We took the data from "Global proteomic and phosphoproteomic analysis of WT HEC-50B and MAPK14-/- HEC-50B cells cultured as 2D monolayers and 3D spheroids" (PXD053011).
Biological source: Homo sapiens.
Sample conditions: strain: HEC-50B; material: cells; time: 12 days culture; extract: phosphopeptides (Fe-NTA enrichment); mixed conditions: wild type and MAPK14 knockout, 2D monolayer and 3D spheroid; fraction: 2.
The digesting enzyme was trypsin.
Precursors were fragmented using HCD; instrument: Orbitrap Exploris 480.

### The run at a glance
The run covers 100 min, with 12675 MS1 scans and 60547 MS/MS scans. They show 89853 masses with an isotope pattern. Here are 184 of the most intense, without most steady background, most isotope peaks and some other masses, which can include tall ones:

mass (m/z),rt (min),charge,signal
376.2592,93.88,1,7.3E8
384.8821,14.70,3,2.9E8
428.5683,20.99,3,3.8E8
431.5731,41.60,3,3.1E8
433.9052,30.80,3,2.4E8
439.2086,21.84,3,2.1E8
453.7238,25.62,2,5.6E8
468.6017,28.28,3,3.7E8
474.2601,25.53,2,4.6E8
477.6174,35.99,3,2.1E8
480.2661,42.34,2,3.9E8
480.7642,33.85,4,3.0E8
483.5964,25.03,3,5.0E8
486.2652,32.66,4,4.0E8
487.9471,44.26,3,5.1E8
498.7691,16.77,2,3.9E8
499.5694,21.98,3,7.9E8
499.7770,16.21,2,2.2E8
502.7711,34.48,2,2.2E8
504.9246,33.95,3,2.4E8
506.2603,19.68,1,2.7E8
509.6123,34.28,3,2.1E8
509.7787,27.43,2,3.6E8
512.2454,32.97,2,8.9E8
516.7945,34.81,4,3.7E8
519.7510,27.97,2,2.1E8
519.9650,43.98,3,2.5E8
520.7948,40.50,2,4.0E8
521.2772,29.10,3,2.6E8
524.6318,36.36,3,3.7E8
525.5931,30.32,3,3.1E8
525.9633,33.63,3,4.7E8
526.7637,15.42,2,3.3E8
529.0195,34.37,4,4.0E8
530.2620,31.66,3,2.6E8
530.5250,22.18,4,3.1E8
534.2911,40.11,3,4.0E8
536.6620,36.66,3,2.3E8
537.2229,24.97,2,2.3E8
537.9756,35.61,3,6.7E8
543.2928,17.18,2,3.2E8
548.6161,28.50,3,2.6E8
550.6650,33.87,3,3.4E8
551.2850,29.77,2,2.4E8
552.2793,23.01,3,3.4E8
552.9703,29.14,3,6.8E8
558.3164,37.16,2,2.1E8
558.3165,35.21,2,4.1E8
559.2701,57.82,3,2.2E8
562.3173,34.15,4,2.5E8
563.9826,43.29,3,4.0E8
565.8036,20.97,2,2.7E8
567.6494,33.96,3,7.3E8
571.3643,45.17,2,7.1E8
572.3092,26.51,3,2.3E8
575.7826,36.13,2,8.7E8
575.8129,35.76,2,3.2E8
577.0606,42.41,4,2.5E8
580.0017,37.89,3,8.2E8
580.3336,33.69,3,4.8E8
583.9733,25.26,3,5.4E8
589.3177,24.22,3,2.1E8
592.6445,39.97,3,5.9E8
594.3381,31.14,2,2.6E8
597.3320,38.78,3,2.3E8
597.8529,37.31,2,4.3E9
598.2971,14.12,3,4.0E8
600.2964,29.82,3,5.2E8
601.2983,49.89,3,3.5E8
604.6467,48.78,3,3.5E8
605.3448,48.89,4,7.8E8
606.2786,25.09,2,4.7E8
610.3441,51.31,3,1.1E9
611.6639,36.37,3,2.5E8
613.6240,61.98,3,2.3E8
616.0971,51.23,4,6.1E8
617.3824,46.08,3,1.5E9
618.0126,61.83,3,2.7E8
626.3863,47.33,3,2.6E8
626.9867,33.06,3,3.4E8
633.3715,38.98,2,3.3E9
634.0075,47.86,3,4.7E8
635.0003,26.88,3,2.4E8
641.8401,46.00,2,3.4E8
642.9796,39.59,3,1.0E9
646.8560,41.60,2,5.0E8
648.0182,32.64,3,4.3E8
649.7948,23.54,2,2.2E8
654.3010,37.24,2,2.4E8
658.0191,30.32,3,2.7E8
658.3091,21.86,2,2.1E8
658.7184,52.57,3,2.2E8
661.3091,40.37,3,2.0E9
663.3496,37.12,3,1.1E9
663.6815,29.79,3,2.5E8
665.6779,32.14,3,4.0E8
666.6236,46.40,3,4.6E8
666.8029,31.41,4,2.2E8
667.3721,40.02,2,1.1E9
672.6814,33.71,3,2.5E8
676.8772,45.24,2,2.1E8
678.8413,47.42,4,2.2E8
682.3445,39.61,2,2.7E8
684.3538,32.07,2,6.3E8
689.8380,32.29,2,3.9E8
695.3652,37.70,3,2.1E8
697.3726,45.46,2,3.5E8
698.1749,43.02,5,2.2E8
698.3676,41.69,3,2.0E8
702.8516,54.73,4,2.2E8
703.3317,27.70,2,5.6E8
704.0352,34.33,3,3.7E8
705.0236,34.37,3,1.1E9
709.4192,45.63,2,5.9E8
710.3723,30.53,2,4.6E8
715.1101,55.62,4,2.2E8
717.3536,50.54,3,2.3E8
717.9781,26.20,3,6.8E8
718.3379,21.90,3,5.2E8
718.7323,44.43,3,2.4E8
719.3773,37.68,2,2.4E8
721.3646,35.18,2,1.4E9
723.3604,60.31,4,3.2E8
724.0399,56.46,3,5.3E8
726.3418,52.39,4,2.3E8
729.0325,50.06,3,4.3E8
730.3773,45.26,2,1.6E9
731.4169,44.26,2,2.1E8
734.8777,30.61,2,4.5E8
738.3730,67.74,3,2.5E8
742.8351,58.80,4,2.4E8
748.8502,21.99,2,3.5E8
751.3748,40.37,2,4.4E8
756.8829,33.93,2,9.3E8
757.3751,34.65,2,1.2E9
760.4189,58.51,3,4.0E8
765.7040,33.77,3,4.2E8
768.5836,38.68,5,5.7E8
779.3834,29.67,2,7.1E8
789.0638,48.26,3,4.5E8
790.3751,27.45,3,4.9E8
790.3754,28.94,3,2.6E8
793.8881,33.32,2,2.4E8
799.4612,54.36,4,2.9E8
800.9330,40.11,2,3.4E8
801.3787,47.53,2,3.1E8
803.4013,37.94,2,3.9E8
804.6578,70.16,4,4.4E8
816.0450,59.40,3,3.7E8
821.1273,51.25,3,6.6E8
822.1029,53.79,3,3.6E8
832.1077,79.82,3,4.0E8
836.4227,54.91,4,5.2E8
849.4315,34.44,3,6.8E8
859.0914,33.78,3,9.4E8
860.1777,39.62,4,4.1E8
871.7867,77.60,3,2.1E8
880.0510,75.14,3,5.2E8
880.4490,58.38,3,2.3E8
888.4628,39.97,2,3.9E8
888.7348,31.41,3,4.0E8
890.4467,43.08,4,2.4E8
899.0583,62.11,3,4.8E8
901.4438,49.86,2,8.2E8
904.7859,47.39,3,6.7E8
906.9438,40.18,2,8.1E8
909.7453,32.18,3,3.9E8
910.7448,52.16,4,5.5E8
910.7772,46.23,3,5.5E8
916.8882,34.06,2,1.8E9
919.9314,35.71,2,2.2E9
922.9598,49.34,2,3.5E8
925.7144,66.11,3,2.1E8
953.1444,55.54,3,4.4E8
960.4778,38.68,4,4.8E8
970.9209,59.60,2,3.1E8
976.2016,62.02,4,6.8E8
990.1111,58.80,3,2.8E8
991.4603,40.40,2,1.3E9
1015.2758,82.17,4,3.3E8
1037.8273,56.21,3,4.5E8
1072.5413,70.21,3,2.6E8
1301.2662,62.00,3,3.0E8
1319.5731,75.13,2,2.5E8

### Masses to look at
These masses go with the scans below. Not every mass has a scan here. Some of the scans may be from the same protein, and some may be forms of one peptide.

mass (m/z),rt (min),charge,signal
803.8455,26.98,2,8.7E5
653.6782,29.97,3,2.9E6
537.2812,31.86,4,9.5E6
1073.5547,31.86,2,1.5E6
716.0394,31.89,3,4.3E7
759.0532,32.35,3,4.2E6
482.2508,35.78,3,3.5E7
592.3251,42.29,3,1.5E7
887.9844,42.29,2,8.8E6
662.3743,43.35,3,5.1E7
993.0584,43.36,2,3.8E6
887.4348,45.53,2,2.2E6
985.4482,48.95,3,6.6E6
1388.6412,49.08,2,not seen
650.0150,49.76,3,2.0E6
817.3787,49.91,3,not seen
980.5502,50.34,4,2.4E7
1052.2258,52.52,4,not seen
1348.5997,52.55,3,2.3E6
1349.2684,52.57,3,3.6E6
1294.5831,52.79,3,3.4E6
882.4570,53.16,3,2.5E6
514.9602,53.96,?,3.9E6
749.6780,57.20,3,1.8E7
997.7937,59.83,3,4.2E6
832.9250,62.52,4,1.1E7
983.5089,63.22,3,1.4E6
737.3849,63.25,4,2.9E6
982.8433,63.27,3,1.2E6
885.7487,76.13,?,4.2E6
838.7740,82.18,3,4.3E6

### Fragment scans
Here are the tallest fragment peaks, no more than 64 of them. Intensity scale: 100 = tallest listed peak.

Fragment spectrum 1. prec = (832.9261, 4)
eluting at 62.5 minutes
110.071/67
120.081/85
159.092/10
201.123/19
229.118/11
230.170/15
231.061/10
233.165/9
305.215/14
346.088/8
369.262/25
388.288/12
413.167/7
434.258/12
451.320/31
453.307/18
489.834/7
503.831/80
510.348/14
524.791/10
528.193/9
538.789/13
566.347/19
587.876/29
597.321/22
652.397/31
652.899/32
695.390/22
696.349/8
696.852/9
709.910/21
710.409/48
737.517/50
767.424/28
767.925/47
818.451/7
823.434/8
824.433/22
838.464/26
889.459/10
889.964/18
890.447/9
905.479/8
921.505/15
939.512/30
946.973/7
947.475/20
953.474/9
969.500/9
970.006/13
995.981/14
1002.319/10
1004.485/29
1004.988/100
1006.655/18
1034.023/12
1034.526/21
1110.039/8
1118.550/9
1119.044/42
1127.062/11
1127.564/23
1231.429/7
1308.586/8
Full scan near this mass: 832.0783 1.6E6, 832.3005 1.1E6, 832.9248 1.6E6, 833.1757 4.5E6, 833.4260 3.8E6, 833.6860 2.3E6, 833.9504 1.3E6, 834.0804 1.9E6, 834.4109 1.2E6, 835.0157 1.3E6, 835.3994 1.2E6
Ion assignments: y1 +K(tmtpro) at 451.320, y6++ at 510.348, y13++ at 969.500, y14++ +E at 1034.023, y15++ +W at 1127.062, b1 +(tmtpro)-E at 434.258, b2 +Y at 597.321, b3 +L at 710.409, b4 +Q at 838.464, b5 +T at 939.512, b6++ +H at 538.789, b8++ +WE at 696.349, y10-NH3++ at 767.424, y15-NH3++ at 1118.550, b5-H2O at 921.505, immonium H at 110.071, immonium W at 159.092, intact tag at 305.215, b8++ isotope at 696.852, y10-NH3++ isotope at 767.925, y13++ isotope at 970.006, y14++ isotope at 1034.526, y15++ isotope at 1127.564
Leading candidate: (tmtpro)-EYLQTHWEEEEC(cam)QQDVSLLRK(tmtpro) (confident)
Protein: Enolase-phosphatase E1 (ENOPH1, Q9UHY7)

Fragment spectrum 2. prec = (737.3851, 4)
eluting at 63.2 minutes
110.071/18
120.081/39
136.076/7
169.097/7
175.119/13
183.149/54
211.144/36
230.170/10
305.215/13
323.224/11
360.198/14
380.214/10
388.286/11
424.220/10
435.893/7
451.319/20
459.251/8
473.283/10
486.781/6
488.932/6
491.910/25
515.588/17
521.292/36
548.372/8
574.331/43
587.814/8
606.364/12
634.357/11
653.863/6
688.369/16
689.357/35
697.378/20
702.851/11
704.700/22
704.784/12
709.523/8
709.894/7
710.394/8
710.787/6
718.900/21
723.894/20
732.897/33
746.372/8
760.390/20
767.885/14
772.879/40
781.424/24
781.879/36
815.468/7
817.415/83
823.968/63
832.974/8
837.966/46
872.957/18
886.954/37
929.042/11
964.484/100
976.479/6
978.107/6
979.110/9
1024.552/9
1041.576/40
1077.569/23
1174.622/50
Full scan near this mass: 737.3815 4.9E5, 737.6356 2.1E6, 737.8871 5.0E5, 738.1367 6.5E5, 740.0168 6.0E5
Ion assignments: y1 +R at 175.119, y3 +GQ at 360.198, y4 +I at 473.283, y5 +T at 574.331, y6 +D at 689.357, y7 +A at 760.390, y8 +G at 817.415, y9 +F at 964.484, y10 +L at 1077.569, y11 +P at 1174.622, y11++ at 587.814, b5++ at 486.781, b9++ at 702.851, b10++ +S at 746.372, b11++ +A at 781.879, b13++ +PI at 886.954, b6-H3PO4 at 1041.576, b6-H3PO4++ at 521.292, b9-H3PO4++ at 653.863, b10-H3PO4++ at 697.378, b11-H3PO4++ at 732.897, b11-H2O++ at 772.879, b12-H3PO4++ at 781.424, b13-H3PO4++ at 837.966, internal PA at 169.097, internal PI-CO at 183.149, internal PI at 211.144, internal PPASA at 424.220, immonium F at 120.081, intact tag at 305.215
Leading candidate: (tmtpro)-RREPES(ph)PPASAPIPLFGADTIGQR (confident)
Protein: Tetratricopeptide repeat protein 28 (TTC28, Q96AY4)

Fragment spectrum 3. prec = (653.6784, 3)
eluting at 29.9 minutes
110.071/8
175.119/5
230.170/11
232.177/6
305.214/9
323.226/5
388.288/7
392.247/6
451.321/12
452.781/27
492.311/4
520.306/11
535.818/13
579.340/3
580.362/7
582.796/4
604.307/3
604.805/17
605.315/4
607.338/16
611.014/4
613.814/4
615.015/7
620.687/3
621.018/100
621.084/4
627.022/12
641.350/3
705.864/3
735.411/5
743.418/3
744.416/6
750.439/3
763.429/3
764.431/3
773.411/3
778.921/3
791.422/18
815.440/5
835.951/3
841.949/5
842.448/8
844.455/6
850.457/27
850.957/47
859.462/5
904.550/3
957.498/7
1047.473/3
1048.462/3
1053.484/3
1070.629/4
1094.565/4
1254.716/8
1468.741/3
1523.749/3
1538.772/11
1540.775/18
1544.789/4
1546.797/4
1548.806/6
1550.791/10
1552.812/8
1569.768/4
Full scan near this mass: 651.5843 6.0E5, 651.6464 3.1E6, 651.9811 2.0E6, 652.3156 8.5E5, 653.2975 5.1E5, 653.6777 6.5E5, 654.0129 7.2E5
Ion assignments: y1 +K(tmtpro) at 451.321, y2 +E at 580.362, y5 +PAR at 904.550, y5++ at 452.781, b1 +(tmtpro)-S at 392.247, b2 +Q at 520.306, b3 +S at 607.338, b5 +PS at 791.422, y7-H3PO4 at 1070.629, y7-H3PO4++ at 535.818, y9-H3PO4 at 1254.716, y11-H3PO4++ at 735.411, b5-H2O at 773.411, b7-H3PO4 at 957.498, b10-H3PO4++ at 641.350, b11-H3PO4++ at 705.864, a2 at 492.311, a3 at 579.340, a5 at 763.429, precursor-H3PO4+++ at 621.018, intact tag at 305.214
Leading candidate: (tmtpro)-SQSPSPS(ph)PAREK(tmtpro) (confident)
Protein: CLK4-associating serine/arginine rich protein (CLASRP, Q8N2M8)

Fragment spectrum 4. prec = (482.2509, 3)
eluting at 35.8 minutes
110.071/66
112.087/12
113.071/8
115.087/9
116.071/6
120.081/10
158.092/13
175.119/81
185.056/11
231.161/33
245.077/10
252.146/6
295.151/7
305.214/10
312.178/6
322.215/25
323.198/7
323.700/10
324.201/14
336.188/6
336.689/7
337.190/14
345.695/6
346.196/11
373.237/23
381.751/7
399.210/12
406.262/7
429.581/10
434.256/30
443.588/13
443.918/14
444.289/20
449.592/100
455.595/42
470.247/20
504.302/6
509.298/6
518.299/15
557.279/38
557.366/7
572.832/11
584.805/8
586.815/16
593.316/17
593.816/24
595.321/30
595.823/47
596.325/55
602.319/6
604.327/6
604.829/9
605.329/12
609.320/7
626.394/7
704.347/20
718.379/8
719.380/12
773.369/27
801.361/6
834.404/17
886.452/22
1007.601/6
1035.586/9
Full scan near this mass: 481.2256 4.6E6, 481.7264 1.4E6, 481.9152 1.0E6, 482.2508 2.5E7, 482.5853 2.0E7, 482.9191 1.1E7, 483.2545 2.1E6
Ion assignments: y1 +R at 175.119, y2 +H at 312.178, y3 +S at 399.210, y4 +A at 470.247, y5 +S at 557.279, y6 +F at 704.347, b1++ +(tmtpro)-R at 231.161, y1-NH3 at 158.092, y2-NH3 at 295.151, y7-H3PO4 at 773.369, y8-H3PO4 at 886.452, b3-H3PO4++ at 322.215, b7-H3PO4 at 1035.586, b7-H3PO4++ at 518.299, precursor-H3PO4+++ at 449.592, immonium H at 110.071, immonium R-NH3 at 112.087, immonium F at 120.081, intact tag at 305.214
Leading candidate: (tmtpro)-RIS(ph)FSASHR (confident)
Protein: 6-pyruvoyl tetrahydrobiopterin synthase (PTS, Q03393)

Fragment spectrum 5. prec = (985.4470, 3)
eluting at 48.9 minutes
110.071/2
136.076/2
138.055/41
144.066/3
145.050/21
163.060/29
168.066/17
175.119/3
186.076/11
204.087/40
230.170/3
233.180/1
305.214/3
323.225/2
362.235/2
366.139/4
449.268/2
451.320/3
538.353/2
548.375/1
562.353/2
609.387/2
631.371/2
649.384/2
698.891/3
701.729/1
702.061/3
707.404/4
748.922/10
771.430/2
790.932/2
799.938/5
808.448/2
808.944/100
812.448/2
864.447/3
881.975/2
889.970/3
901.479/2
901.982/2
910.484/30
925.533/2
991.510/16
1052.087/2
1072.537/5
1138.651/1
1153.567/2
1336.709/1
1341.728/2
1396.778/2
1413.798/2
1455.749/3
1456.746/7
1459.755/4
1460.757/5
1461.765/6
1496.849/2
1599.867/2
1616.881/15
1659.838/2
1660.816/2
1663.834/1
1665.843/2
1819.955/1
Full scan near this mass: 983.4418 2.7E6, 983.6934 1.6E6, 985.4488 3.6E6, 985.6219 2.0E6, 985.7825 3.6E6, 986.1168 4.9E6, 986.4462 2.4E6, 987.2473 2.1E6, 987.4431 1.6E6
Ion assignments: y1 +R at 175.119, b1 +(tmtpro)-G at 362.235, b2 +S at 449.268, b3 +L at 562.353, b4 +S at 649.384, b5 +Y at 812.448, b6 +L at 925.533, b8 +NV at 1138.651, b4-H2O at 631.371, HexNAc fragment oxonium at 138.055, HexNAc fragment oxonium at 144.066, HexNAc-2H2O oxonium at 168.066, HexNAc-H2O oxonium at 186.076, HexNAc oxonium at 204.087, HexHexNAc oxonium at 366.139, Y0++ at 707.404, Y1++ at 808.944, Y2++ at 910.484, Y3++ at 991.510, Y4++ at 1072.537, Y5++ at 1153.567, Y0 at 1413.798, Y1 at 1616.881, Y2 at 1819.955, immonium Y at 136.076, intact tag at 305.214
Leading candidate: (tmtpro)-GSLSYLNVTR with an N-glycan of about 1541 Da, composition not settled (fairly confident)
Protein: Cathepsin D (CTSD, P07339)

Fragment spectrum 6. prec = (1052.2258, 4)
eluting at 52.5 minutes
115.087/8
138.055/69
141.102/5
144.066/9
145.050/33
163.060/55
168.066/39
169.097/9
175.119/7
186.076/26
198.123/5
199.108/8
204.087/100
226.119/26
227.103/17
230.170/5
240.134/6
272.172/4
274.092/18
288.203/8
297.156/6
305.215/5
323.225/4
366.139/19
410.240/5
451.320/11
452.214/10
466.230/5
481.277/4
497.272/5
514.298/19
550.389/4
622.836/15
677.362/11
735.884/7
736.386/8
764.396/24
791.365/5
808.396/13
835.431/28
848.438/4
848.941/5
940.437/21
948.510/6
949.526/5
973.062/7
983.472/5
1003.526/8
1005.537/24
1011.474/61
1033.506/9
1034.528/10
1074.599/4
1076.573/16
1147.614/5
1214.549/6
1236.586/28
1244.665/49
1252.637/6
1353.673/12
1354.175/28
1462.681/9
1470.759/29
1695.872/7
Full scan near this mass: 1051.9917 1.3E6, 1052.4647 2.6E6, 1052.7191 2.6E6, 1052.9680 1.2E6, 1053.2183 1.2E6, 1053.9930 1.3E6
Ion assignments: no ion series assigned
Leading candidate: unassigned

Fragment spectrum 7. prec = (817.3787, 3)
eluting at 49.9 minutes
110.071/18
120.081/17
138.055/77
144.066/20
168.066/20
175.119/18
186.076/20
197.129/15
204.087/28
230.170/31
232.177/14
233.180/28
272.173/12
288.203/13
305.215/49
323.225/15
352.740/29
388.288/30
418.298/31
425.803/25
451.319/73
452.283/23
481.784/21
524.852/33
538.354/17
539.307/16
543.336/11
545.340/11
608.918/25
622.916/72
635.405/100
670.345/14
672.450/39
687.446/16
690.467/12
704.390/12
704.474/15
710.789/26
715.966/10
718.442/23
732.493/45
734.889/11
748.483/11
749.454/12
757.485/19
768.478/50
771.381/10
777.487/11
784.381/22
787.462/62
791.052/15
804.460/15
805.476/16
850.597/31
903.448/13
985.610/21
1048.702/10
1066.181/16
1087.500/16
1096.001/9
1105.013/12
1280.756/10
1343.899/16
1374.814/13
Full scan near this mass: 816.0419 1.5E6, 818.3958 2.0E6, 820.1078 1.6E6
Ion assignments: y1 +K(tmtpro) at 451.319, y3 +PR at 704.474, y3++ at 352.740, y5++ +EE at 481.784, y8++ +FDD at 670.345, y10++ +SD at 771.381, b1 +(tmtpro)-F at 452.283, y3-NH3 at 687.446, precursor-H3PO4+++ at 784.381, immonium F at 120.081, intact tag at 305.215
Leading candidate: (tmtpro)-FSS(ph)SDSDFDDEEPRK(tmtpro) picked at isotope +1 (doubtful); else (tmtpro)-FSSS(ph)DSDFDDEEPRK(tmtpro) picked at isotope +1 (doubtful); else (tmtpro)-FS(ph)SSDSDFDDEEPRK(tmtpro) picked at isotope +1 (doubtful)
The fragments leave the site open.
Protein: F-BAR domain only protein 1 (FCHO1, O14526), if the peptide is right

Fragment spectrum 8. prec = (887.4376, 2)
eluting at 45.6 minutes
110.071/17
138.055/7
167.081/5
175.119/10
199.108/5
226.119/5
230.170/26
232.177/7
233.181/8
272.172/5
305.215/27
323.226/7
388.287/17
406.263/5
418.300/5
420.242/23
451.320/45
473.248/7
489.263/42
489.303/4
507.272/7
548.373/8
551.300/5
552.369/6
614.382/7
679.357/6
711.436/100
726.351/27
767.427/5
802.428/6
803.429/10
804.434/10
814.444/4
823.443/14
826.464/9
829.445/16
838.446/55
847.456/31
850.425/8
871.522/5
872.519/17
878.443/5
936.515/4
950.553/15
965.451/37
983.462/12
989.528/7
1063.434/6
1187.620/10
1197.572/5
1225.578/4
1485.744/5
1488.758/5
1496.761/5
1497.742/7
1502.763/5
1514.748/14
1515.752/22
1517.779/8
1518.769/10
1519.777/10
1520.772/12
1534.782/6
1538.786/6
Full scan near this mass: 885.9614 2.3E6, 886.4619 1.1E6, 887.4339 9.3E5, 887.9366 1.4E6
Ion assignments: y1 +K(tmtpro) at 451.320, y2 +Y at 614.382, y3 +P at 711.436, y4 +D at 826.464, y5 +Y at 989.528, y7 +PT at 1187.620, b1 +(tmtpro)-D at 420.242, b6 at 1063.434, b2-H3PO4 at 489.263, b5-H3PO4 at 850.425, b6-H3PO4 at 965.451, b8-H3PO4 at 1225.578, precursor-H3PO4++ at 838.446, internal PT at 199.108, intact tag at 305.215
Leading candidate: (tmtpro)-DS(ph)PTYDPYK(tmtpro) (fairly confident); else (tmtpro)-DSPT(ph)YDPYK(tmtpro) (doubtful)
The fragments leave the site open.
Protein: CLK4-associating serine/arginine rich protein (CLASRP, Q8N2M8)

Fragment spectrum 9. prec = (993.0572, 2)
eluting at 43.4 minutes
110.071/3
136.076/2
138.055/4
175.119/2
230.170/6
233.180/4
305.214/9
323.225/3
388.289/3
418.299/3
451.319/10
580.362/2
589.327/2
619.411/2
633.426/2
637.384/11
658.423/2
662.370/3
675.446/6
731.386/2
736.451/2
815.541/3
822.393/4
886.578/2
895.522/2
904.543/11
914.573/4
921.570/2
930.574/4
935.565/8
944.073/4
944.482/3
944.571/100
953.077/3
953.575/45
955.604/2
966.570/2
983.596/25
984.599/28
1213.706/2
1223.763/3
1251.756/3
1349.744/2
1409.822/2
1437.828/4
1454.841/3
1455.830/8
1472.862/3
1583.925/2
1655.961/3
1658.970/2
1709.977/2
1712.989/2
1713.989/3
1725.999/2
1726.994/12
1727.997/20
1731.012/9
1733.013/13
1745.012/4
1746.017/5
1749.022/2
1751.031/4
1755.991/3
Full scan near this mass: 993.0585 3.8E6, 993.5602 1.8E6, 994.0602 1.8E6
Ion assignments: y1 +K(tmtpro) at 451.319, y2 +E at 580.362, y3 +G at 637.384, y4 +V at 736.451, y6 +PA at 904.543, b1 +(tmtpro)-L at 418.299, b3 +TR at 675.446, b6 +PAA at 914.573, b3-NH3 at 658.423, b7-H3PO4 at 983.596, a6 at 886.578, precursor-H3PO4++ at 944.073, intact tag at 305.214, b7-H3PO4 isotope at 984.599
Leading candidate: (tmtpro)-LTRPAAS(ph)PAVGEK(tmtpro) (confident)
Protein: CLK4-associating serine/arginine rich protein (CLASRP, Q8N2M8)

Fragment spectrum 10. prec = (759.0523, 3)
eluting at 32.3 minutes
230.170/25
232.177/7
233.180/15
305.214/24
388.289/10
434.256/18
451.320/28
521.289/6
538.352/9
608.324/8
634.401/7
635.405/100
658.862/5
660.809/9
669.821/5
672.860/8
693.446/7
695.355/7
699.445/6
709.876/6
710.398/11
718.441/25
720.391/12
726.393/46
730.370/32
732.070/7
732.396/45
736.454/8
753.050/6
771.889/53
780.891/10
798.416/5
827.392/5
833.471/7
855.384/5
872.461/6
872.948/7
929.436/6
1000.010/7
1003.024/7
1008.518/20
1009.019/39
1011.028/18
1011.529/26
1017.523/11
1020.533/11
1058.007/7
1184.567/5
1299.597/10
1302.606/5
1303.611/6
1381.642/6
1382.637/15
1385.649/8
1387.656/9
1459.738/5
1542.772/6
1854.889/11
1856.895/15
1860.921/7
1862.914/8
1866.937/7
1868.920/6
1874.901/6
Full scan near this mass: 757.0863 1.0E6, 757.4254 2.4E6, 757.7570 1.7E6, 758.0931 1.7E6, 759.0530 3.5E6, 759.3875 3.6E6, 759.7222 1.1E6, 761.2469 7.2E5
Ion assignments: y1 +K(tmtpro) at 451.320, y2 +S at 538.352, y3 +P at 635.405, b1 +(tmtpro)-E at 434.256, b2 +S at 521.289, b3 +S at 608.324, b4 +S at 695.355, b5 +C(cam) at 855.384, b7++ +GK(tmtpro) at 672.860, b8 +D at 1459.738, b8++ at 730.370, y4-H3PO4 at 718.441, y5-H3PO4 at 833.471, y11-H3PO4++ at 872.461, b9-H3PO4 at 1542.772, b9-H3PO4++ at 771.889, a5 at 827.392, precursor-H3PO4+++ at 726.393, precursor-H2O+++ at 753.050, intact tag at 305.214
Leading candidate: (tmtpro)-ESSSC(cam)GK(tmtpro)DT(ph)PSK(tmtpro) (confident)
Protein: mRNA cap guanine-N(7) methyltransferase (RNMT, O43148)

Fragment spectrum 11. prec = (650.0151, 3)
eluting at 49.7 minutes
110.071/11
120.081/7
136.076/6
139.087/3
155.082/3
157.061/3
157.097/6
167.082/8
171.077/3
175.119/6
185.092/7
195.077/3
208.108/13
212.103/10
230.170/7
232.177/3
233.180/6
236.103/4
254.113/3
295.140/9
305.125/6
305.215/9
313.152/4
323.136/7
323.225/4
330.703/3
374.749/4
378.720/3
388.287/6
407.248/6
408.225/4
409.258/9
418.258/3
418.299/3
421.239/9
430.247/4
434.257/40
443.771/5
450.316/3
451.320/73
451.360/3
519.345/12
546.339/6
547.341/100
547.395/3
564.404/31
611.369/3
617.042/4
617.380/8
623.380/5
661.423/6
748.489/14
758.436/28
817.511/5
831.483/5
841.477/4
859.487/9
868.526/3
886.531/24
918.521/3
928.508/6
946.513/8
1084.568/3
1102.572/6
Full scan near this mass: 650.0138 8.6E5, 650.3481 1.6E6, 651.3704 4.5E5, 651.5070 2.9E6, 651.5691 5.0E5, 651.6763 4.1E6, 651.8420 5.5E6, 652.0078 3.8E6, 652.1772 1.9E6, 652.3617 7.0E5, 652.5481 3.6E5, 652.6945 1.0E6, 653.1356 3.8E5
Ion assignments: y1 +K(tmtpro) at 451.320, y2 +L at 564.404, y4 +PS at 748.489, y4++ at 374.749, b1 +(tmtpro)-E at 434.257, b2 +L at 547.341, b4 +PN at 758.436, b5 +T at 859.487, b6 +S at 946.513, y5-H3PO4 at 817.511, y5-H3PO4++ at 409.258, b5-H2O at 841.477, b6-H2O at 928.508, b8-H3PO4 at 1102.572, a2 at 519.345, a6 at 918.521, internal PS-CO at 157.097, internal PS-H2O at 167.082, internal PS at 185.092, internal PN at 212.103, internal PNT-H2O at 295.140, internal PNT at 313.152, intact tag at 305.215
Leading candidate: (tmtpro)-ELPNTSSS(ph)PSLK(tmtpro) (confident)
Protein: Transcription factor SOX-13 (SOX13, Q9UN79)

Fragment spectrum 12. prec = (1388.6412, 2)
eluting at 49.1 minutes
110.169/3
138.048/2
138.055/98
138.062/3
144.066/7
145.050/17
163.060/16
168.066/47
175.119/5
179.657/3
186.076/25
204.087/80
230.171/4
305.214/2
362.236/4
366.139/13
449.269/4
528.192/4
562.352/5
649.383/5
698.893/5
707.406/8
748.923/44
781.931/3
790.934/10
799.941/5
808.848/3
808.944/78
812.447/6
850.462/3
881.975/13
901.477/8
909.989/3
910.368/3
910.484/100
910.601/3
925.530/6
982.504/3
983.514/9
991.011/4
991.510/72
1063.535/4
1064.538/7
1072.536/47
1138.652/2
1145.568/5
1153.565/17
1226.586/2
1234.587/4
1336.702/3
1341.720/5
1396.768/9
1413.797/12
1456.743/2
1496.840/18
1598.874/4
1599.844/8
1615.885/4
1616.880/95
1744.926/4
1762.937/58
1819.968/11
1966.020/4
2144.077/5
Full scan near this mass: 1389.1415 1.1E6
Ion assignments: y1 +R at 175.119, b1 +(tmtpro)-G at 362.236, b2 +S at 449.269, b3 +L at 562.352, b4 +S at 649.383, b5 +Y at 812.447, b6 +L at 925.530, b8 +NV at 1138.652, HexNAc fragment oxonium at 138.055, HexNAc fragment oxonium at 144.066, HexNAc-2H2O oxonium at 168.066, HexNAc-H2O oxonium at 186.076, HexNAc oxonium at 204.087, HexHexNAc oxonium at 366.139, Hex2HexNAc oxonium at 528.192, Y0++ at 707.406, Y1++ at 808.944, Y1+Fuc++ at 881.975, Y2++ at 910.484, Y2+Fuc++ at 983.514, Y3++ at 991.510, Y4++ at 1072.536, Y5++ at 1153.565, Y0 at 1413.797, Y1 at 1616.880, Y1+Fuc at 1762.937, Y2 at 1819.968, Y2+Fuc at 1966.020, Y4 at 2144.077, intact tag at 305.214
Leading candidate: (tmtpro)-GSLSYLN(HexNAc2Hex5Fuc1)VTR (fairly confident)
Protein: Cathepsin D (CTSD, P07339)

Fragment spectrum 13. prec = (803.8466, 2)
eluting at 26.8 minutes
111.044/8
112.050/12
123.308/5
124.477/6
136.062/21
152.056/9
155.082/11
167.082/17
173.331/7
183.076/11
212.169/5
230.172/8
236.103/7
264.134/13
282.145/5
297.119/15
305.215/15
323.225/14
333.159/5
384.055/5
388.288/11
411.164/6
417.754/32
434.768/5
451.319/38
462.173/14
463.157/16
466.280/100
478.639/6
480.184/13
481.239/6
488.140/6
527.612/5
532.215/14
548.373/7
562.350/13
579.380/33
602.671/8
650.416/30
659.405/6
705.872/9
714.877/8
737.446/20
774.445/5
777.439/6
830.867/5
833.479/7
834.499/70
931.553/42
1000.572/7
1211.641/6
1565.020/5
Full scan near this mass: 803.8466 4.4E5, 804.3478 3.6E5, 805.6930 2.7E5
Ion assignments: y1 +K(tmtpro) at 451.319, y2 +Q at 579.380, y3 +A at 650.416, y4 +S at 737.446, y5 +P at 834.499, y5++ at 417.754, y6 +P at 931.553, y6++ at 466.280, y2-NH3 at 562.350, y7-H3PO4 at 1000.572, b2-H3PO4 at 183.076, b3-H3PO4 at 297.119, b4-H3PO4 at 411.164, internal PPS-H2O at 264.134, internal PPS at 282.145, internal PPSAQ at 481.239, intact tag at 305.215
Leading candidate: (ac)-S(ph)ANNS(ph)PPSAQK(tmtpro) (confident)
Protein: Serine/threonine-protein kinase D3 (PRKD3, O94806)

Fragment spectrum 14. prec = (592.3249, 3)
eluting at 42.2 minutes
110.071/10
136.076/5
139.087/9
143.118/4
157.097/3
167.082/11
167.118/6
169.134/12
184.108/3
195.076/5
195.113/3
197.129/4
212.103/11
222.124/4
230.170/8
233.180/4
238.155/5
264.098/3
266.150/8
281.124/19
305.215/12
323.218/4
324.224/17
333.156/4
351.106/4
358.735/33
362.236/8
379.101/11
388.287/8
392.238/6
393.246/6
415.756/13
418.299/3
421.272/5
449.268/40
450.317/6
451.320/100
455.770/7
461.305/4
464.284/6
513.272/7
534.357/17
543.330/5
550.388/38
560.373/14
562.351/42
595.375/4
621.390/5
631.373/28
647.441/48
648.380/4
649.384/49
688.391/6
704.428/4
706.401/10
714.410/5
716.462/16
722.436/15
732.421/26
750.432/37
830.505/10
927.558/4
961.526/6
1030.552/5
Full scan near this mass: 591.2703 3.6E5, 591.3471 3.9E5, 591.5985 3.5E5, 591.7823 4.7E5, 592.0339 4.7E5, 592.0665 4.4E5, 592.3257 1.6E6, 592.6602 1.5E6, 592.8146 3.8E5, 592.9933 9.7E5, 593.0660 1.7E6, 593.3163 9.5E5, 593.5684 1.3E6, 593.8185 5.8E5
Ion assignments: y1 +K(tmtpro) at 451.320, y2 +V at 550.388, y3 +P at 647.441, y3++ at 324.224, y6++ +PNS(ph) at 513.272, b1 +(tmtpro)-G at 362.236, b2 +S at 449.268, b3 +I at 562.351, b4 +S at 649.384, b5 +T at 750.432, b7 +PN at 961.526, y4-H3PO4 at 716.462, y4-H3PO4++ at 358.735, y5-H3PO4 at 830.505, y5-H3PO4++ at 415.756, y6-H3PO4 at 927.558, y6-H3PO4++ at 464.284, b4-H2O at 631.373, b5-H2O at 732.421, b8-H3PO4 at 1030.552, a2 at 421.272, a3 at 534.357, a4 at 621.390, a5 at 722.436, internal PV-CO at 169.134, internal PN-CO at 184.108, internal PV at 197.129, internal PN at 212.103, internal PNS(ph) at 379.101, intact tag at 305.215
Leading candidate: (tmtpro)-GSISTPNS(ph)PVK(tmtpro) (confident)
Protein: Tetratricopeptide repeat protein 28 (TTC28, Q96AY4)

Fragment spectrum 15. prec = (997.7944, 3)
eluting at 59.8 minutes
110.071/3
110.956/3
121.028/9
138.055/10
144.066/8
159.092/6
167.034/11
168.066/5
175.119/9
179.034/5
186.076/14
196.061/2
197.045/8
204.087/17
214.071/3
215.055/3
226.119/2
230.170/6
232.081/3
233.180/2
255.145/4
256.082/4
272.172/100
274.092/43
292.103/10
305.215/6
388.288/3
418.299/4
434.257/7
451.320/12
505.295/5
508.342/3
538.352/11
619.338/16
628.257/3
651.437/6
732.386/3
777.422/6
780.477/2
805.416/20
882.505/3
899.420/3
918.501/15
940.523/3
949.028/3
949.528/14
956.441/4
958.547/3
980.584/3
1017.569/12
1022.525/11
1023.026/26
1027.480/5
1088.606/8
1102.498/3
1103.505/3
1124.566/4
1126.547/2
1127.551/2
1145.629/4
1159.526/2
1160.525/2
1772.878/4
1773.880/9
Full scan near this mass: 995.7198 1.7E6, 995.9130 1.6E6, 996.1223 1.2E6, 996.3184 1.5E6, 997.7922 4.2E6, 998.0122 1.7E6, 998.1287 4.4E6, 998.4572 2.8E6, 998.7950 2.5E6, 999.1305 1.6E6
Ion assignments: y1 +R at 175.119, y2 +P at 272.172, y9 at 899.420, y10 +G at 956.441, y11 +A at 1027.480, y12 +V at 1126.547, b1 +(tmtpro)-E at 434.257, b2 +A at 505.295, b3 +N at 619.338, b4 +W at 805.416, b5 +L at 918.501, b6 +V at 1017.569, b7 +A at 1088.606, b8 +G at 1145.629, b15 at 1772.878, y2-NH3 at 255.145, a4 at 777.422, HexNAc fragment oxonium at 138.055, HexNAc fragment oxonium at 144.066, HexNAc-2H2O oxonium at 168.066, HexNAc-H2O oxonium at 186.076, HexNAc oxonium at 204.087, NeuAc-H2O oxonium at 274.092, NeuAc oxonium at 292.103, Y0++ at 1022.525, internal AGP at 226.119, immonium W at 159.092, intact tag at 305.215, Y0++ isotope at 1023.026, y12 isotope at 1127.551
Leading candidate: (tmtpro)-EANWLVAGPGAET(O-HexNAc1Hex1NeuAc2)GDPR (fairly confident)
Protein: Solute carrier family 38 member 10 (SLC38A10, Q9HBR0)

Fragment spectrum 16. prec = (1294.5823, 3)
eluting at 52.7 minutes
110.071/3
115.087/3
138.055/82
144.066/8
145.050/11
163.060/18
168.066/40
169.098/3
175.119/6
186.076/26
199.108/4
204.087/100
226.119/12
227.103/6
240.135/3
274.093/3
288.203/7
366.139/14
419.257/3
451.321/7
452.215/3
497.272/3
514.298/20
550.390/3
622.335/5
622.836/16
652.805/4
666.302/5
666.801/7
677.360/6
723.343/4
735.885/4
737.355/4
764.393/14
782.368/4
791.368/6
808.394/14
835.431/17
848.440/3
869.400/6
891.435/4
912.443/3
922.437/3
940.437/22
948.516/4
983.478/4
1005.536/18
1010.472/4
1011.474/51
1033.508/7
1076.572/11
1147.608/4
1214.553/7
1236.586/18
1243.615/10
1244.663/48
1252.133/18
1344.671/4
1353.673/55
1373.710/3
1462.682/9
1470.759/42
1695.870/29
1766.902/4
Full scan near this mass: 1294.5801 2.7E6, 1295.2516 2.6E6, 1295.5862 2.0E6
Ion assignments: y1 +R at 175.119, y2 +L at 288.203, y4 +PE at 514.298, y5 +Y at 677.360, y6 +S at 764.393, y7 +A at 835.431, y8 +L at 948.516, y9 +G at 1005.536, y10 +A at 1076.572, y11 +A at 1147.608, y12 +P at 1244.663, y12++ at 622.836, y13 +E at 1373.710, y14 +P at 1470.759, y14++ at 735.885, y16 +PQ at 1695.870, y16++ at 848.440, y17 +A at 1766.902, b1 +(tmtpro)-N at 419.257, b4 +C(cam)SA at 737.355, b5 +A at 808.394, b7 +PQ at 1033.508, y4-NH3 at 497.272, b5-NH3 at 791.368, HexNAc fragment oxonium at 138.055, HexNAc fragment oxonium at 144.066, HexNAc-2H2O oxonium at 168.066, HexNAc-H2O oxonium at 186.076, HexNAc oxonium at 204.087, HexHexNAc oxonium at 366.139, Y0++ at 1252.133, Y1++ at 1353.673, internal AP at 169.098, internal PE-CO at 199.108, internal PQ at 226.119, internal PE at 227.103, internal AAP at 240.135, internal PQPE at 452.215
Leading candidate: (tmtpro)-N(HexNAc2Hex6)C(cam)SAAPQPEPAAGLASYPELR (fairly confident)
Protein: Cartilage-associated protein (CRTAP, O75718)

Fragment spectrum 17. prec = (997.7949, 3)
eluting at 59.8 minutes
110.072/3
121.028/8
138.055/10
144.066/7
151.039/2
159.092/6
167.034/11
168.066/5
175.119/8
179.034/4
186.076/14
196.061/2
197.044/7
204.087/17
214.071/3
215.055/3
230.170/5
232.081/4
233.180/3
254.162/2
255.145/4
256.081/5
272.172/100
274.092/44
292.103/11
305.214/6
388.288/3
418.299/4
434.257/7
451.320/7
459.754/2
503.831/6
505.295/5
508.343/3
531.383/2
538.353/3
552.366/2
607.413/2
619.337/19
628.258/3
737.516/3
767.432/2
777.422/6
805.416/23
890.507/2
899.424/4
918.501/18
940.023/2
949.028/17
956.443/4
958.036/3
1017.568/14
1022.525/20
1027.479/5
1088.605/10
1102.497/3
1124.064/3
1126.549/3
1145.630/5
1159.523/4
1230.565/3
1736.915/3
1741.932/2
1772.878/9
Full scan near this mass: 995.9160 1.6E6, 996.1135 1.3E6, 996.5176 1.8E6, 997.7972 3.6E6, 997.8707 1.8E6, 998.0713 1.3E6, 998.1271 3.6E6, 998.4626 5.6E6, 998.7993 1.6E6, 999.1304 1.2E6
Ion assignments: y1 +R at 175.119, y2 +P at 272.172, y9 at 899.424, y10 +G at 956.443, y11 +A at 1027.479, y12 +V at 1126.549, b1 +(tmtpro)-E at 434.257, b2 +A at 505.295, b3 +N at 619.337, b4 +W at 805.416, b5 +L at 918.501, b6 +V at 1017.568, b7 +A at 1088.605, b8 +G at 1145.630, b15 at 1772.878, y2-H2O at 254.162, y2-NH3 at 255.145, a4 at 777.422, a5 at 890.507, HexNAc fragment oxonium at 138.055, HexNAc fragment oxonium at 144.066, HexNAc-2H2O oxonium at 168.066, HexNAc-H2O oxonium at 186.076, HexNAc oxonium at 204.087, NeuAc-H2O oxonium at 274.092, NeuAc oxonium at 292.103, Y0++ at 1022.525, Y1++ at 1124.064, immonium W at 159.092, intact tag at 305.214
Leading candidate: (tmtpro)-EANWLVAGPGAET(O-HexNAc1Hex1NeuAc2)GDPR (fairly confident)
Protein: Solute carrier family 38 member 10 (SLC38A10, Q9HBR0)

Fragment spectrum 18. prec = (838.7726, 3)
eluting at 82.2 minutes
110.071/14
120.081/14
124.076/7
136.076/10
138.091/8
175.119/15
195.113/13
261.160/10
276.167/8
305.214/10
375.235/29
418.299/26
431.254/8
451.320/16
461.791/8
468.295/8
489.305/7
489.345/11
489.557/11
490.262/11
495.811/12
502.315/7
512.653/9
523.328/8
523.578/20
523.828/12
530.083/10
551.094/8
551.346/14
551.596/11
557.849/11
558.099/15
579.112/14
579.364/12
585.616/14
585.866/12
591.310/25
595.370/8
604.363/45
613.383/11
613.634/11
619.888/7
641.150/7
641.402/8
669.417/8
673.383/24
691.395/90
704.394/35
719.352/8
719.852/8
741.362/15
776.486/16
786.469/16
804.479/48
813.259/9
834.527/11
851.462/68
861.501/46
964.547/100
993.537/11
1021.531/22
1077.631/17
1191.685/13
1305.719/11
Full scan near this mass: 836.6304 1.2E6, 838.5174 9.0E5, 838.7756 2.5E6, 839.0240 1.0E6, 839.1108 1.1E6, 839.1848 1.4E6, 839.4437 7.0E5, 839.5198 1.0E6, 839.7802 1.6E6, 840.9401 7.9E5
Ion assignments: y1 +R at 175.119, y2 +T at 276.167, y3 +V at 375.235, y4 +D at 490.262, y5 +T at 591.310, y6 +L at 704.394, y7 +F at 851.462, y8 +L at 964.547, y9 +I at 1077.631, y10 +N at 1191.685, y11 +N at 1305.719, b1 +(tmtpro)-I at 418.299, b3 +AD at 604.363, b4 +S at 691.395, b5 +I at 804.479, b6 +G at 861.501, b7 +C(cam) at 1021.531, b4-H2O at 673.383, b5-H2O at 786.469, a5 at 776.486, a7 at 993.537, internal LF at 261.160, immonium F at 120.081, intact tag at 305.214
Leading candidate: (tmtpro)-IADSIGC(cam)STNNILFLTDVTR (fairly confident)
Protein: Enolase-phosphatase E1 (ENOPH1, Q9UHY7)

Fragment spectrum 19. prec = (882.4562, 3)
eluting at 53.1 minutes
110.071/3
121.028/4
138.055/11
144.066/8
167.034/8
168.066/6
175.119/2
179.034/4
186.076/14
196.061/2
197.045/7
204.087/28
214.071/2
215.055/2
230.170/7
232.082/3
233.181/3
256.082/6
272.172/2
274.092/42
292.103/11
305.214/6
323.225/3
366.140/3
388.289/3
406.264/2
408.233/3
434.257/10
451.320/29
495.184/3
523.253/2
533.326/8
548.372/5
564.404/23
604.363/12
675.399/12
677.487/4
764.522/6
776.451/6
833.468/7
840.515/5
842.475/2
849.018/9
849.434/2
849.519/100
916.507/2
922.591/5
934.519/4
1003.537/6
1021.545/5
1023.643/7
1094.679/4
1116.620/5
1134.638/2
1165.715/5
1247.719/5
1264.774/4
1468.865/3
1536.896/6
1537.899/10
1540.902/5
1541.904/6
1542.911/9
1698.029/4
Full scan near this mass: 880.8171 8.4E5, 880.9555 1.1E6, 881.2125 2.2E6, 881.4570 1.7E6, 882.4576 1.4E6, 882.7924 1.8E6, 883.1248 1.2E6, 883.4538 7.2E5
Ion assignments: y1 +K(tmtpro) at 451.320, y2 +L at 564.404, y3 +I at 677.487, y4 +S at 764.522, y6 +GT at 922.591, y7 +T at 1023.643, y8 +A at 1094.679, y9 +A at 1165.715, y10 +V at 1264.774, b1 +(tmtpro)-E at 434.257, b2 +V at 533.326, b3 +A at 604.363, b4 +A at 675.399, b5 +T at 776.451, b6 +G at 833.468, b7 +T at 934.519, b8 +S at 1021.545, b9 +I at 1134.638, b10 +L at 1247.719, b7-H2O at 916.507, b8-H2O at 1003.537, b9-H2O at 1116.620, a1 at 406.264, HexNAc fragment oxonium at 138.055, HexNAc fragment oxonium at 144.066, HexNAc-2H2O oxonium at 168.066, HexNAc-H2O oxonium at 186.076, HexNAc oxonium at 204.087, NeuAc-H2O oxonium at 274.092, NeuAc oxonium at 292.103, HexHexNAc oxonium at 366.140, Y0++ at 849.519, Y0 at 1698.029, intact tag at 305.214
Leading candidate: (tmtpro)-EVAATGTSILK(tmtpro) with O-linked sugar of composition HexNAc1Hex1NeuAc2 (+947.323 Da); the site is not settled (fairly confident)
Protein: Solute carrier family 38 member 10 (SLC38A10, Q9HBR0)

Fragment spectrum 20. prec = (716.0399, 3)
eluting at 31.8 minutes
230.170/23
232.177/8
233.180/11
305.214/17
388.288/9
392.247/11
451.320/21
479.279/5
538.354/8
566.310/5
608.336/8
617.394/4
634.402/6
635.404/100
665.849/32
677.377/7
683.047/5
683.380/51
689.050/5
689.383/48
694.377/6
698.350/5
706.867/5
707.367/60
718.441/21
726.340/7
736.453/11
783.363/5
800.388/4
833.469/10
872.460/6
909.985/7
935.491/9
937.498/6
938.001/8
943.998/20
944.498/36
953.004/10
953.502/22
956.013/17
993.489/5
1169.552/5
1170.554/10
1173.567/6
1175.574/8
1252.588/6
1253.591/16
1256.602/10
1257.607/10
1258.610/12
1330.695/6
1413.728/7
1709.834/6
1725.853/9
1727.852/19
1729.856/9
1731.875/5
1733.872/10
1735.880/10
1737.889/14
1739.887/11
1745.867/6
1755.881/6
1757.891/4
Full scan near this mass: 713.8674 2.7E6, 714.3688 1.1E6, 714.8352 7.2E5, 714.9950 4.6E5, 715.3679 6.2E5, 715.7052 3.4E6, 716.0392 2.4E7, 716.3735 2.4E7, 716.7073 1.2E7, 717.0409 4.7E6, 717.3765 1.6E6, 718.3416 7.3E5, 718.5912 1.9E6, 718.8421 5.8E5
Compared with scan 10, the neutral mass is about 129.04 Da lighter. The peaks in common include scan 10's y1, y2 and y3. Moved by the same mass, divided by the ion's charge: scan 10's b2 to 392.247 (b1 here), b3 to 479.279 (b2 here), b4 to 566.310 (b3 here), b5 to 726.340 (b4 here), b7++ to 608.336 (b6++ here).
Ion assignments: y1 +K(tmtpro) at 451.320, y2 +S at 538.354, y3 +P at 635.404, b1 +(tmtpro)-S at 392.247, b2 +S at 479.279, b3 +S at 566.310, b4 +C(cam) at 726.340, b5 +G at 783.363, b6++ +K(tmtpro) at 608.336, b7 +D at 1330.695, b7++ at 665.849, y3-H2O at 617.394, y4-H3PO4 at 718.441, y5-H3PO4 at 833.469, b8-H3PO4 at 1413.728, b8-H3PO4++ at 707.367, a4 at 698.350, precursor-H3PO4+++ at 683.380, intact tag at 305.214
Leading candidate: (tmtpro)-SSSC(cam)GK(tmtpro)DT(ph)PSK(tmtpro) (confident)
Protein: mRNA cap guanine-N(7) methyltransferase (RNMT, O43148)

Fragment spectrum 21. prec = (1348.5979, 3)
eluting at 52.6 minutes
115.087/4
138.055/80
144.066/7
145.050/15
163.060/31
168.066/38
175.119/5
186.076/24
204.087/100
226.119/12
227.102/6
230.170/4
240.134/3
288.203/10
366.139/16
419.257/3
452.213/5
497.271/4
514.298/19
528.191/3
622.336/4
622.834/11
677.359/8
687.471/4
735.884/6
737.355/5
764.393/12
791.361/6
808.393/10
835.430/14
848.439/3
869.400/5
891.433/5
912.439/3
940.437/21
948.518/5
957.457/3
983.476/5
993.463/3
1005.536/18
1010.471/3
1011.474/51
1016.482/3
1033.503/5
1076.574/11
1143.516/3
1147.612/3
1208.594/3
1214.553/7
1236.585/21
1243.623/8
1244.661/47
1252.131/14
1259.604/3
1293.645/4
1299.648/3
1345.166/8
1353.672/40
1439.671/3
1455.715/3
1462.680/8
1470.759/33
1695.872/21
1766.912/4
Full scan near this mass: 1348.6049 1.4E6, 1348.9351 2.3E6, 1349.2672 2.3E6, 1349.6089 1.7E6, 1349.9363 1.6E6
Ion assignments: y1 +R at 175.119, y2 +L at 288.203, y4 +PE at 514.298, y5 +Y at 677.359, y6 +S at 764.393, y7 +A at 835.430, y8 +L at 948.518, y9 +G at 1005.536, y10 +A at 1076.574, y11 +A at 1147.612, y12 +P at 1244.661, y12++ at 622.834, y14 +PE at 1470.759, y14++ at 735.884, y16 +PQ at 1695.872, y16++ at 848.439, y17 +A at 1766.912, b1 +(tmtpro)-N at 419.257, b4 +C(cam)SA at 737.355, b5 +A at 808.393, b7 +PQ at 1033.503, b9 +PE at 1259.604, y4-NH3 at 497.271, b5-NH3 at 791.361, b7-NH3 at 1016.482, HexNAc fragment oxonium at 138.055, HexNAc fragment oxonium at 144.066, HexNAc-2H2O oxonium at 168.066, HexNAc-H2O oxonium at 186.076, HexNAc oxonium at 204.087, HexHexNAc oxonium at 366.139, Hex2HexNAc oxonium at 528.191, Y0++ at 1252.131, Y1++ at 1353.672, internal PQ at 226.119, internal PE at 227.102, internal AAP at 240.134, internal PQPE at 452.213
Leading candidate: (tmtpro)-N(HexNAc2Hex7)C(cam)SAAPQPEPAAGLASYPELR (fairly confident)
Protein: Cartilage-associated protein (CRTAP, O75718)

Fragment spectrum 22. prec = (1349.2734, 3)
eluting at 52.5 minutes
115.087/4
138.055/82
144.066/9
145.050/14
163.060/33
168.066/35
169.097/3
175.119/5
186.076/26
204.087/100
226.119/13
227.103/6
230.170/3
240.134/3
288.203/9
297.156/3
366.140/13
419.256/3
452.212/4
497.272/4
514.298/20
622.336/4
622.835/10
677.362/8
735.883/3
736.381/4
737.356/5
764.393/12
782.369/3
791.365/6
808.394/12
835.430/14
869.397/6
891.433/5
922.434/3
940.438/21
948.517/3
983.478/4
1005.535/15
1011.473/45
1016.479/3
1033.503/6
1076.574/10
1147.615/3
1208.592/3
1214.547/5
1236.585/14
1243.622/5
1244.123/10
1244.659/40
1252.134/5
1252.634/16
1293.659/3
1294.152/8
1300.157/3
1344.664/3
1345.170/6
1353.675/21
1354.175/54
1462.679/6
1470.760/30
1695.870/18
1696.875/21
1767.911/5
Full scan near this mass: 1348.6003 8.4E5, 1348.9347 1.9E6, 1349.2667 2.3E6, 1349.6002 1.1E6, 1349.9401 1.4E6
Ion assignments: y1 +R at 175.119, y2 +L at 288.203, y4 +PE at 514.298, y5 +Y at 677.362, y6 +S at 764.393, y7 +A at 835.430, y8 +L at 948.517, y9 +G at 1005.535, y10 +A at 1076.574, y11 +A at 1147.615, y12 +P at 1244.659, y12++ at 622.835, y14 +PE at 1470.760, y14++ at 735.883, y16 +PQ at 1695.870, b1 +(tmtpro)-N at 419.256, b4 +C(cam)SA at 737.356, b5 +A at 808.394, b7 +PQ at 1033.503, y4-NH3 at 497.272, b5-NH3 at 791.365, b7-NH3 at 1016.479, HexNAc fragment oxonium at 138.055, HexNAc fragment oxonium at 144.066, HexNAc-2H2O oxonium at 168.066, HexNAc-H2O oxonium at 186.076, HexNAc oxonium at 204.087, HexHexNAc oxonium at 366.140, Y0++ at 1252.134, Y1++ at 1353.675, internal AP at 169.097, internal PQ at 226.119, internal PE at 227.103, internal AAP at 240.134, internal APQ at 297.156, internal PQPE at 452.212, y14++ isotope at 736.381, Y0++ isotope at 1252.634, Y1++ isotope at 1354.175, y16 isotope at 1696.875
Leading candidate: (tmtpro)-N(HexNAc2Hex7)C(cam)SAAPQPEPAAGLASYPELR picked at isotope +2 (fairly confident)
Protein: Cartilage-associated protein (CRTAP, O75718)

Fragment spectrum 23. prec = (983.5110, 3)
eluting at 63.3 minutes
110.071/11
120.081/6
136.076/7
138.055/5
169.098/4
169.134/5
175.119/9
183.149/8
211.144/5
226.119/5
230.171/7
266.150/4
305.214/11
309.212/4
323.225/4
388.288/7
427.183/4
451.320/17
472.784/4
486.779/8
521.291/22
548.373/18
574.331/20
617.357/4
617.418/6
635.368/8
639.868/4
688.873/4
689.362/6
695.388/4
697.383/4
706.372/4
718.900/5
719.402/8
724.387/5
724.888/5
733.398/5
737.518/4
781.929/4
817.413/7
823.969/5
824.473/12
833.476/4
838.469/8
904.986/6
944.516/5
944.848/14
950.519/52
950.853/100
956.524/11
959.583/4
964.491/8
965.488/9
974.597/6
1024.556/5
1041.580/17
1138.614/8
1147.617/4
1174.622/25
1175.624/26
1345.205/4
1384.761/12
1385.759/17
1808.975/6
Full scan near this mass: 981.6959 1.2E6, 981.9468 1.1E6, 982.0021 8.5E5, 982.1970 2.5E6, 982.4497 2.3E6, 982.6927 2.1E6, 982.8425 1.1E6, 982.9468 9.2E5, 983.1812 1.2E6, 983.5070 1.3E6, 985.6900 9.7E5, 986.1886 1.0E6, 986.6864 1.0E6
Ion assignments: y1 +R at 175.119, y5 at 574.331, y6 +D at 689.362, y8 +GA at 817.413, y9 +F at 964.491, y11 +PL at 1174.622, y13 +PI at 1384.761, b2 +(tmtpro)-RR at 617.418, b2++ at 309.212, b5++ +EPE at 486.779, y14-H2O++ at 719.402, b6-H3PO4 at 1041.580, b6-H3PO4++ at 521.291, b10-H3PO4++ at 697.383, internal PPA at 266.150, immonium F at 120.081, intact tag at 305.214, y9 isotope at 965.488, y11 isotope at 1175.624, y13 isotope at 1385.759
Leading candidate: (tmtpro)-RREPES(ph)PPASAPIPLFGADTIGQR picked at isotope +2 (confident)
Protein: Tetratricopeptide repeat protein 28 (TTC28, Q96AY4)

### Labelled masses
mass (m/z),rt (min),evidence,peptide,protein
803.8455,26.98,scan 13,(ac)-S(ph)ANNS(ph)PPSAQK(tmtpro),PRKD3
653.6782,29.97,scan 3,(tmtpro)-SQSPSPS(ph)PAREK(tmtpro),CLASRP
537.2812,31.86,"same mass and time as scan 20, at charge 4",(tmtpro)-SSSC(cam)GK(tmtpro)DT(ph)PSK(tmtpro),RNMT
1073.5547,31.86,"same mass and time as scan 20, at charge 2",(tmtpro)-SSSC(cam)GK(tmtpro)DT(ph)PSK(tmtpro),RNMT
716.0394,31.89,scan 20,(tmtpro)-SSSC(cam)GK(tmtpro)DT(ph)PSK(tmtpro),RNMT
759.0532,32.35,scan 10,(tmtpro)-ESSSC(cam)GK(tmtpro)DT(ph)PSK(tmtpro),RNMT
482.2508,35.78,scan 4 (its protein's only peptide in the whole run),(tmtpro)-RIS(ph)FSASHR,PTS (rests on one peptide)
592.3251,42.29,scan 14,(tmtpro)-GSISTPNS(ph)PVK(tmtpro),TTC28
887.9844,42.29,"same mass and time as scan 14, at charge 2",(tmtpro)-GSISTPNS(ph)PVK(tmtpro),TTC28
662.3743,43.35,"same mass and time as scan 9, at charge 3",(tmtpro)-LTRPAAS(ph)PAVGEK(tmtpro),CLASRP
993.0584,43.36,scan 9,(tmtpro)-LTRPAAS(ph)PAVGEK(tmtpro),CLASRP
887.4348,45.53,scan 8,(tmtpro)-DS(ph)PTYDPYK(tmtpro) (site uncertain),CLASRP
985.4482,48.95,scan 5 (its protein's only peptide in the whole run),"(tmtpro)-GSLSYLNVTR with an N-glycan of about 1541 Da, composition not settled",CTSD (rests on one peptide)
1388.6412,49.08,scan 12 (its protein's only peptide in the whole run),(tmtpro)-GSLSYLN(HexNAc2Hex5Fuc1)VTR,CTSD (rests on one peptide)
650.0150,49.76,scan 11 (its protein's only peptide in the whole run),(tmtpro)-ELPNTSSS(ph)PSLK(tmtpro),SOX13 (rests on one peptide)
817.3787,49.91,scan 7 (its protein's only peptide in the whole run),(tmtpro)-FSS(ph)SDSDFDDEEPRK(tmtpro) picked at isotope +1 (only a guess),"FCHO1, if the peptide is right (rests on one peptide)"
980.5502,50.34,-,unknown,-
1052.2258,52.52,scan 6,unknown,-
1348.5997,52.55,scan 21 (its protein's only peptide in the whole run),(tmtpro)-N(HexNAc2Hex7)C(cam)SAAPQPEPAAGLASYPELR,CRTAP (rests on one peptide)
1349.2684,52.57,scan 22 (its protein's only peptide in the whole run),(tmtpro)-N(HexNAc2Hex7)C(cam)SAAPQPEPAAGLASYPELR picked at isotope +2,CRTAP (rests on one peptide)
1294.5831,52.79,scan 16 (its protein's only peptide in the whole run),(tmtpro)-N(HexNAc2Hex6)C(cam)SAAPQPEPAAGLASYPELR,CRTAP (rests on one peptide)
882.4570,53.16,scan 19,"(tmtpro)-EVAATGTSILK(tmtpro) plus O-linked sugar of composition HexNAc1Hex1NeuAc2 (+947.323 Da), site not determined",SLC38A10
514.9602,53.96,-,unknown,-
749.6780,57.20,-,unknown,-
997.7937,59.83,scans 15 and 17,(tmtpro)-EANWLVAGPGAET(O-HexNAc1Hex1NeuAc2)GDPR,SLC38A10
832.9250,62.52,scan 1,(tmtpro)-EYLQTHWEEEEC(cam)QQDVSLLRK(tmtpro),ENOPH1
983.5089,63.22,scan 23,(tmtpro)-RREPES(ph)PPASAPIPLFGADTIGQR picked at isotope +2,TTC28
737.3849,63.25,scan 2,(tmtpro)-RREPES(ph)PPASAPIPLFGADTIGQR,TTC28
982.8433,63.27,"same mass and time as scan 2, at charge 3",(tmtpro)-RREPES(ph)PPASAPIPLFGADTIGQR,TTC28
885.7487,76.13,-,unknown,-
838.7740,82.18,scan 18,(tmtpro)-IADSIGC(cam)STNNILFLTDVTR,ENOPH1

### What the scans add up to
- Scans 1 and 18: 2 peptides of Enolase-phosphatase E1 (ENOPH1, Q9UHY7). These scans cover residues 41-61 and 196-215 of its 261 residues.
- Scans 2, 14 and 23: 2 peptides of Tetratricopeptide repeat protein 28 (TTC28, Q96AY4). These scans cover residues 23-46 and 2101-2111 of its 2481 residues.
- Scans 3, 8 and 9: 3 peptides of CLK4-associating serine/arginine rich protein (CLASRP, Q8N2M8). These scans cover residues 293-301 and 529-553 of its 674 residues.
- Scans 10 and 20: 2 peptides of mRNA cap guanine-N(7) methyltransferase (RNMT, O43148). These scans cover residues 69-80 of its 476 residues.
- Scans 15, 17 and 19: 2 peptides of Solute carrier family 38 member 10 (SLC38A10, Q9HBR0). These scans cover residues 898-925 of its 1119 residues.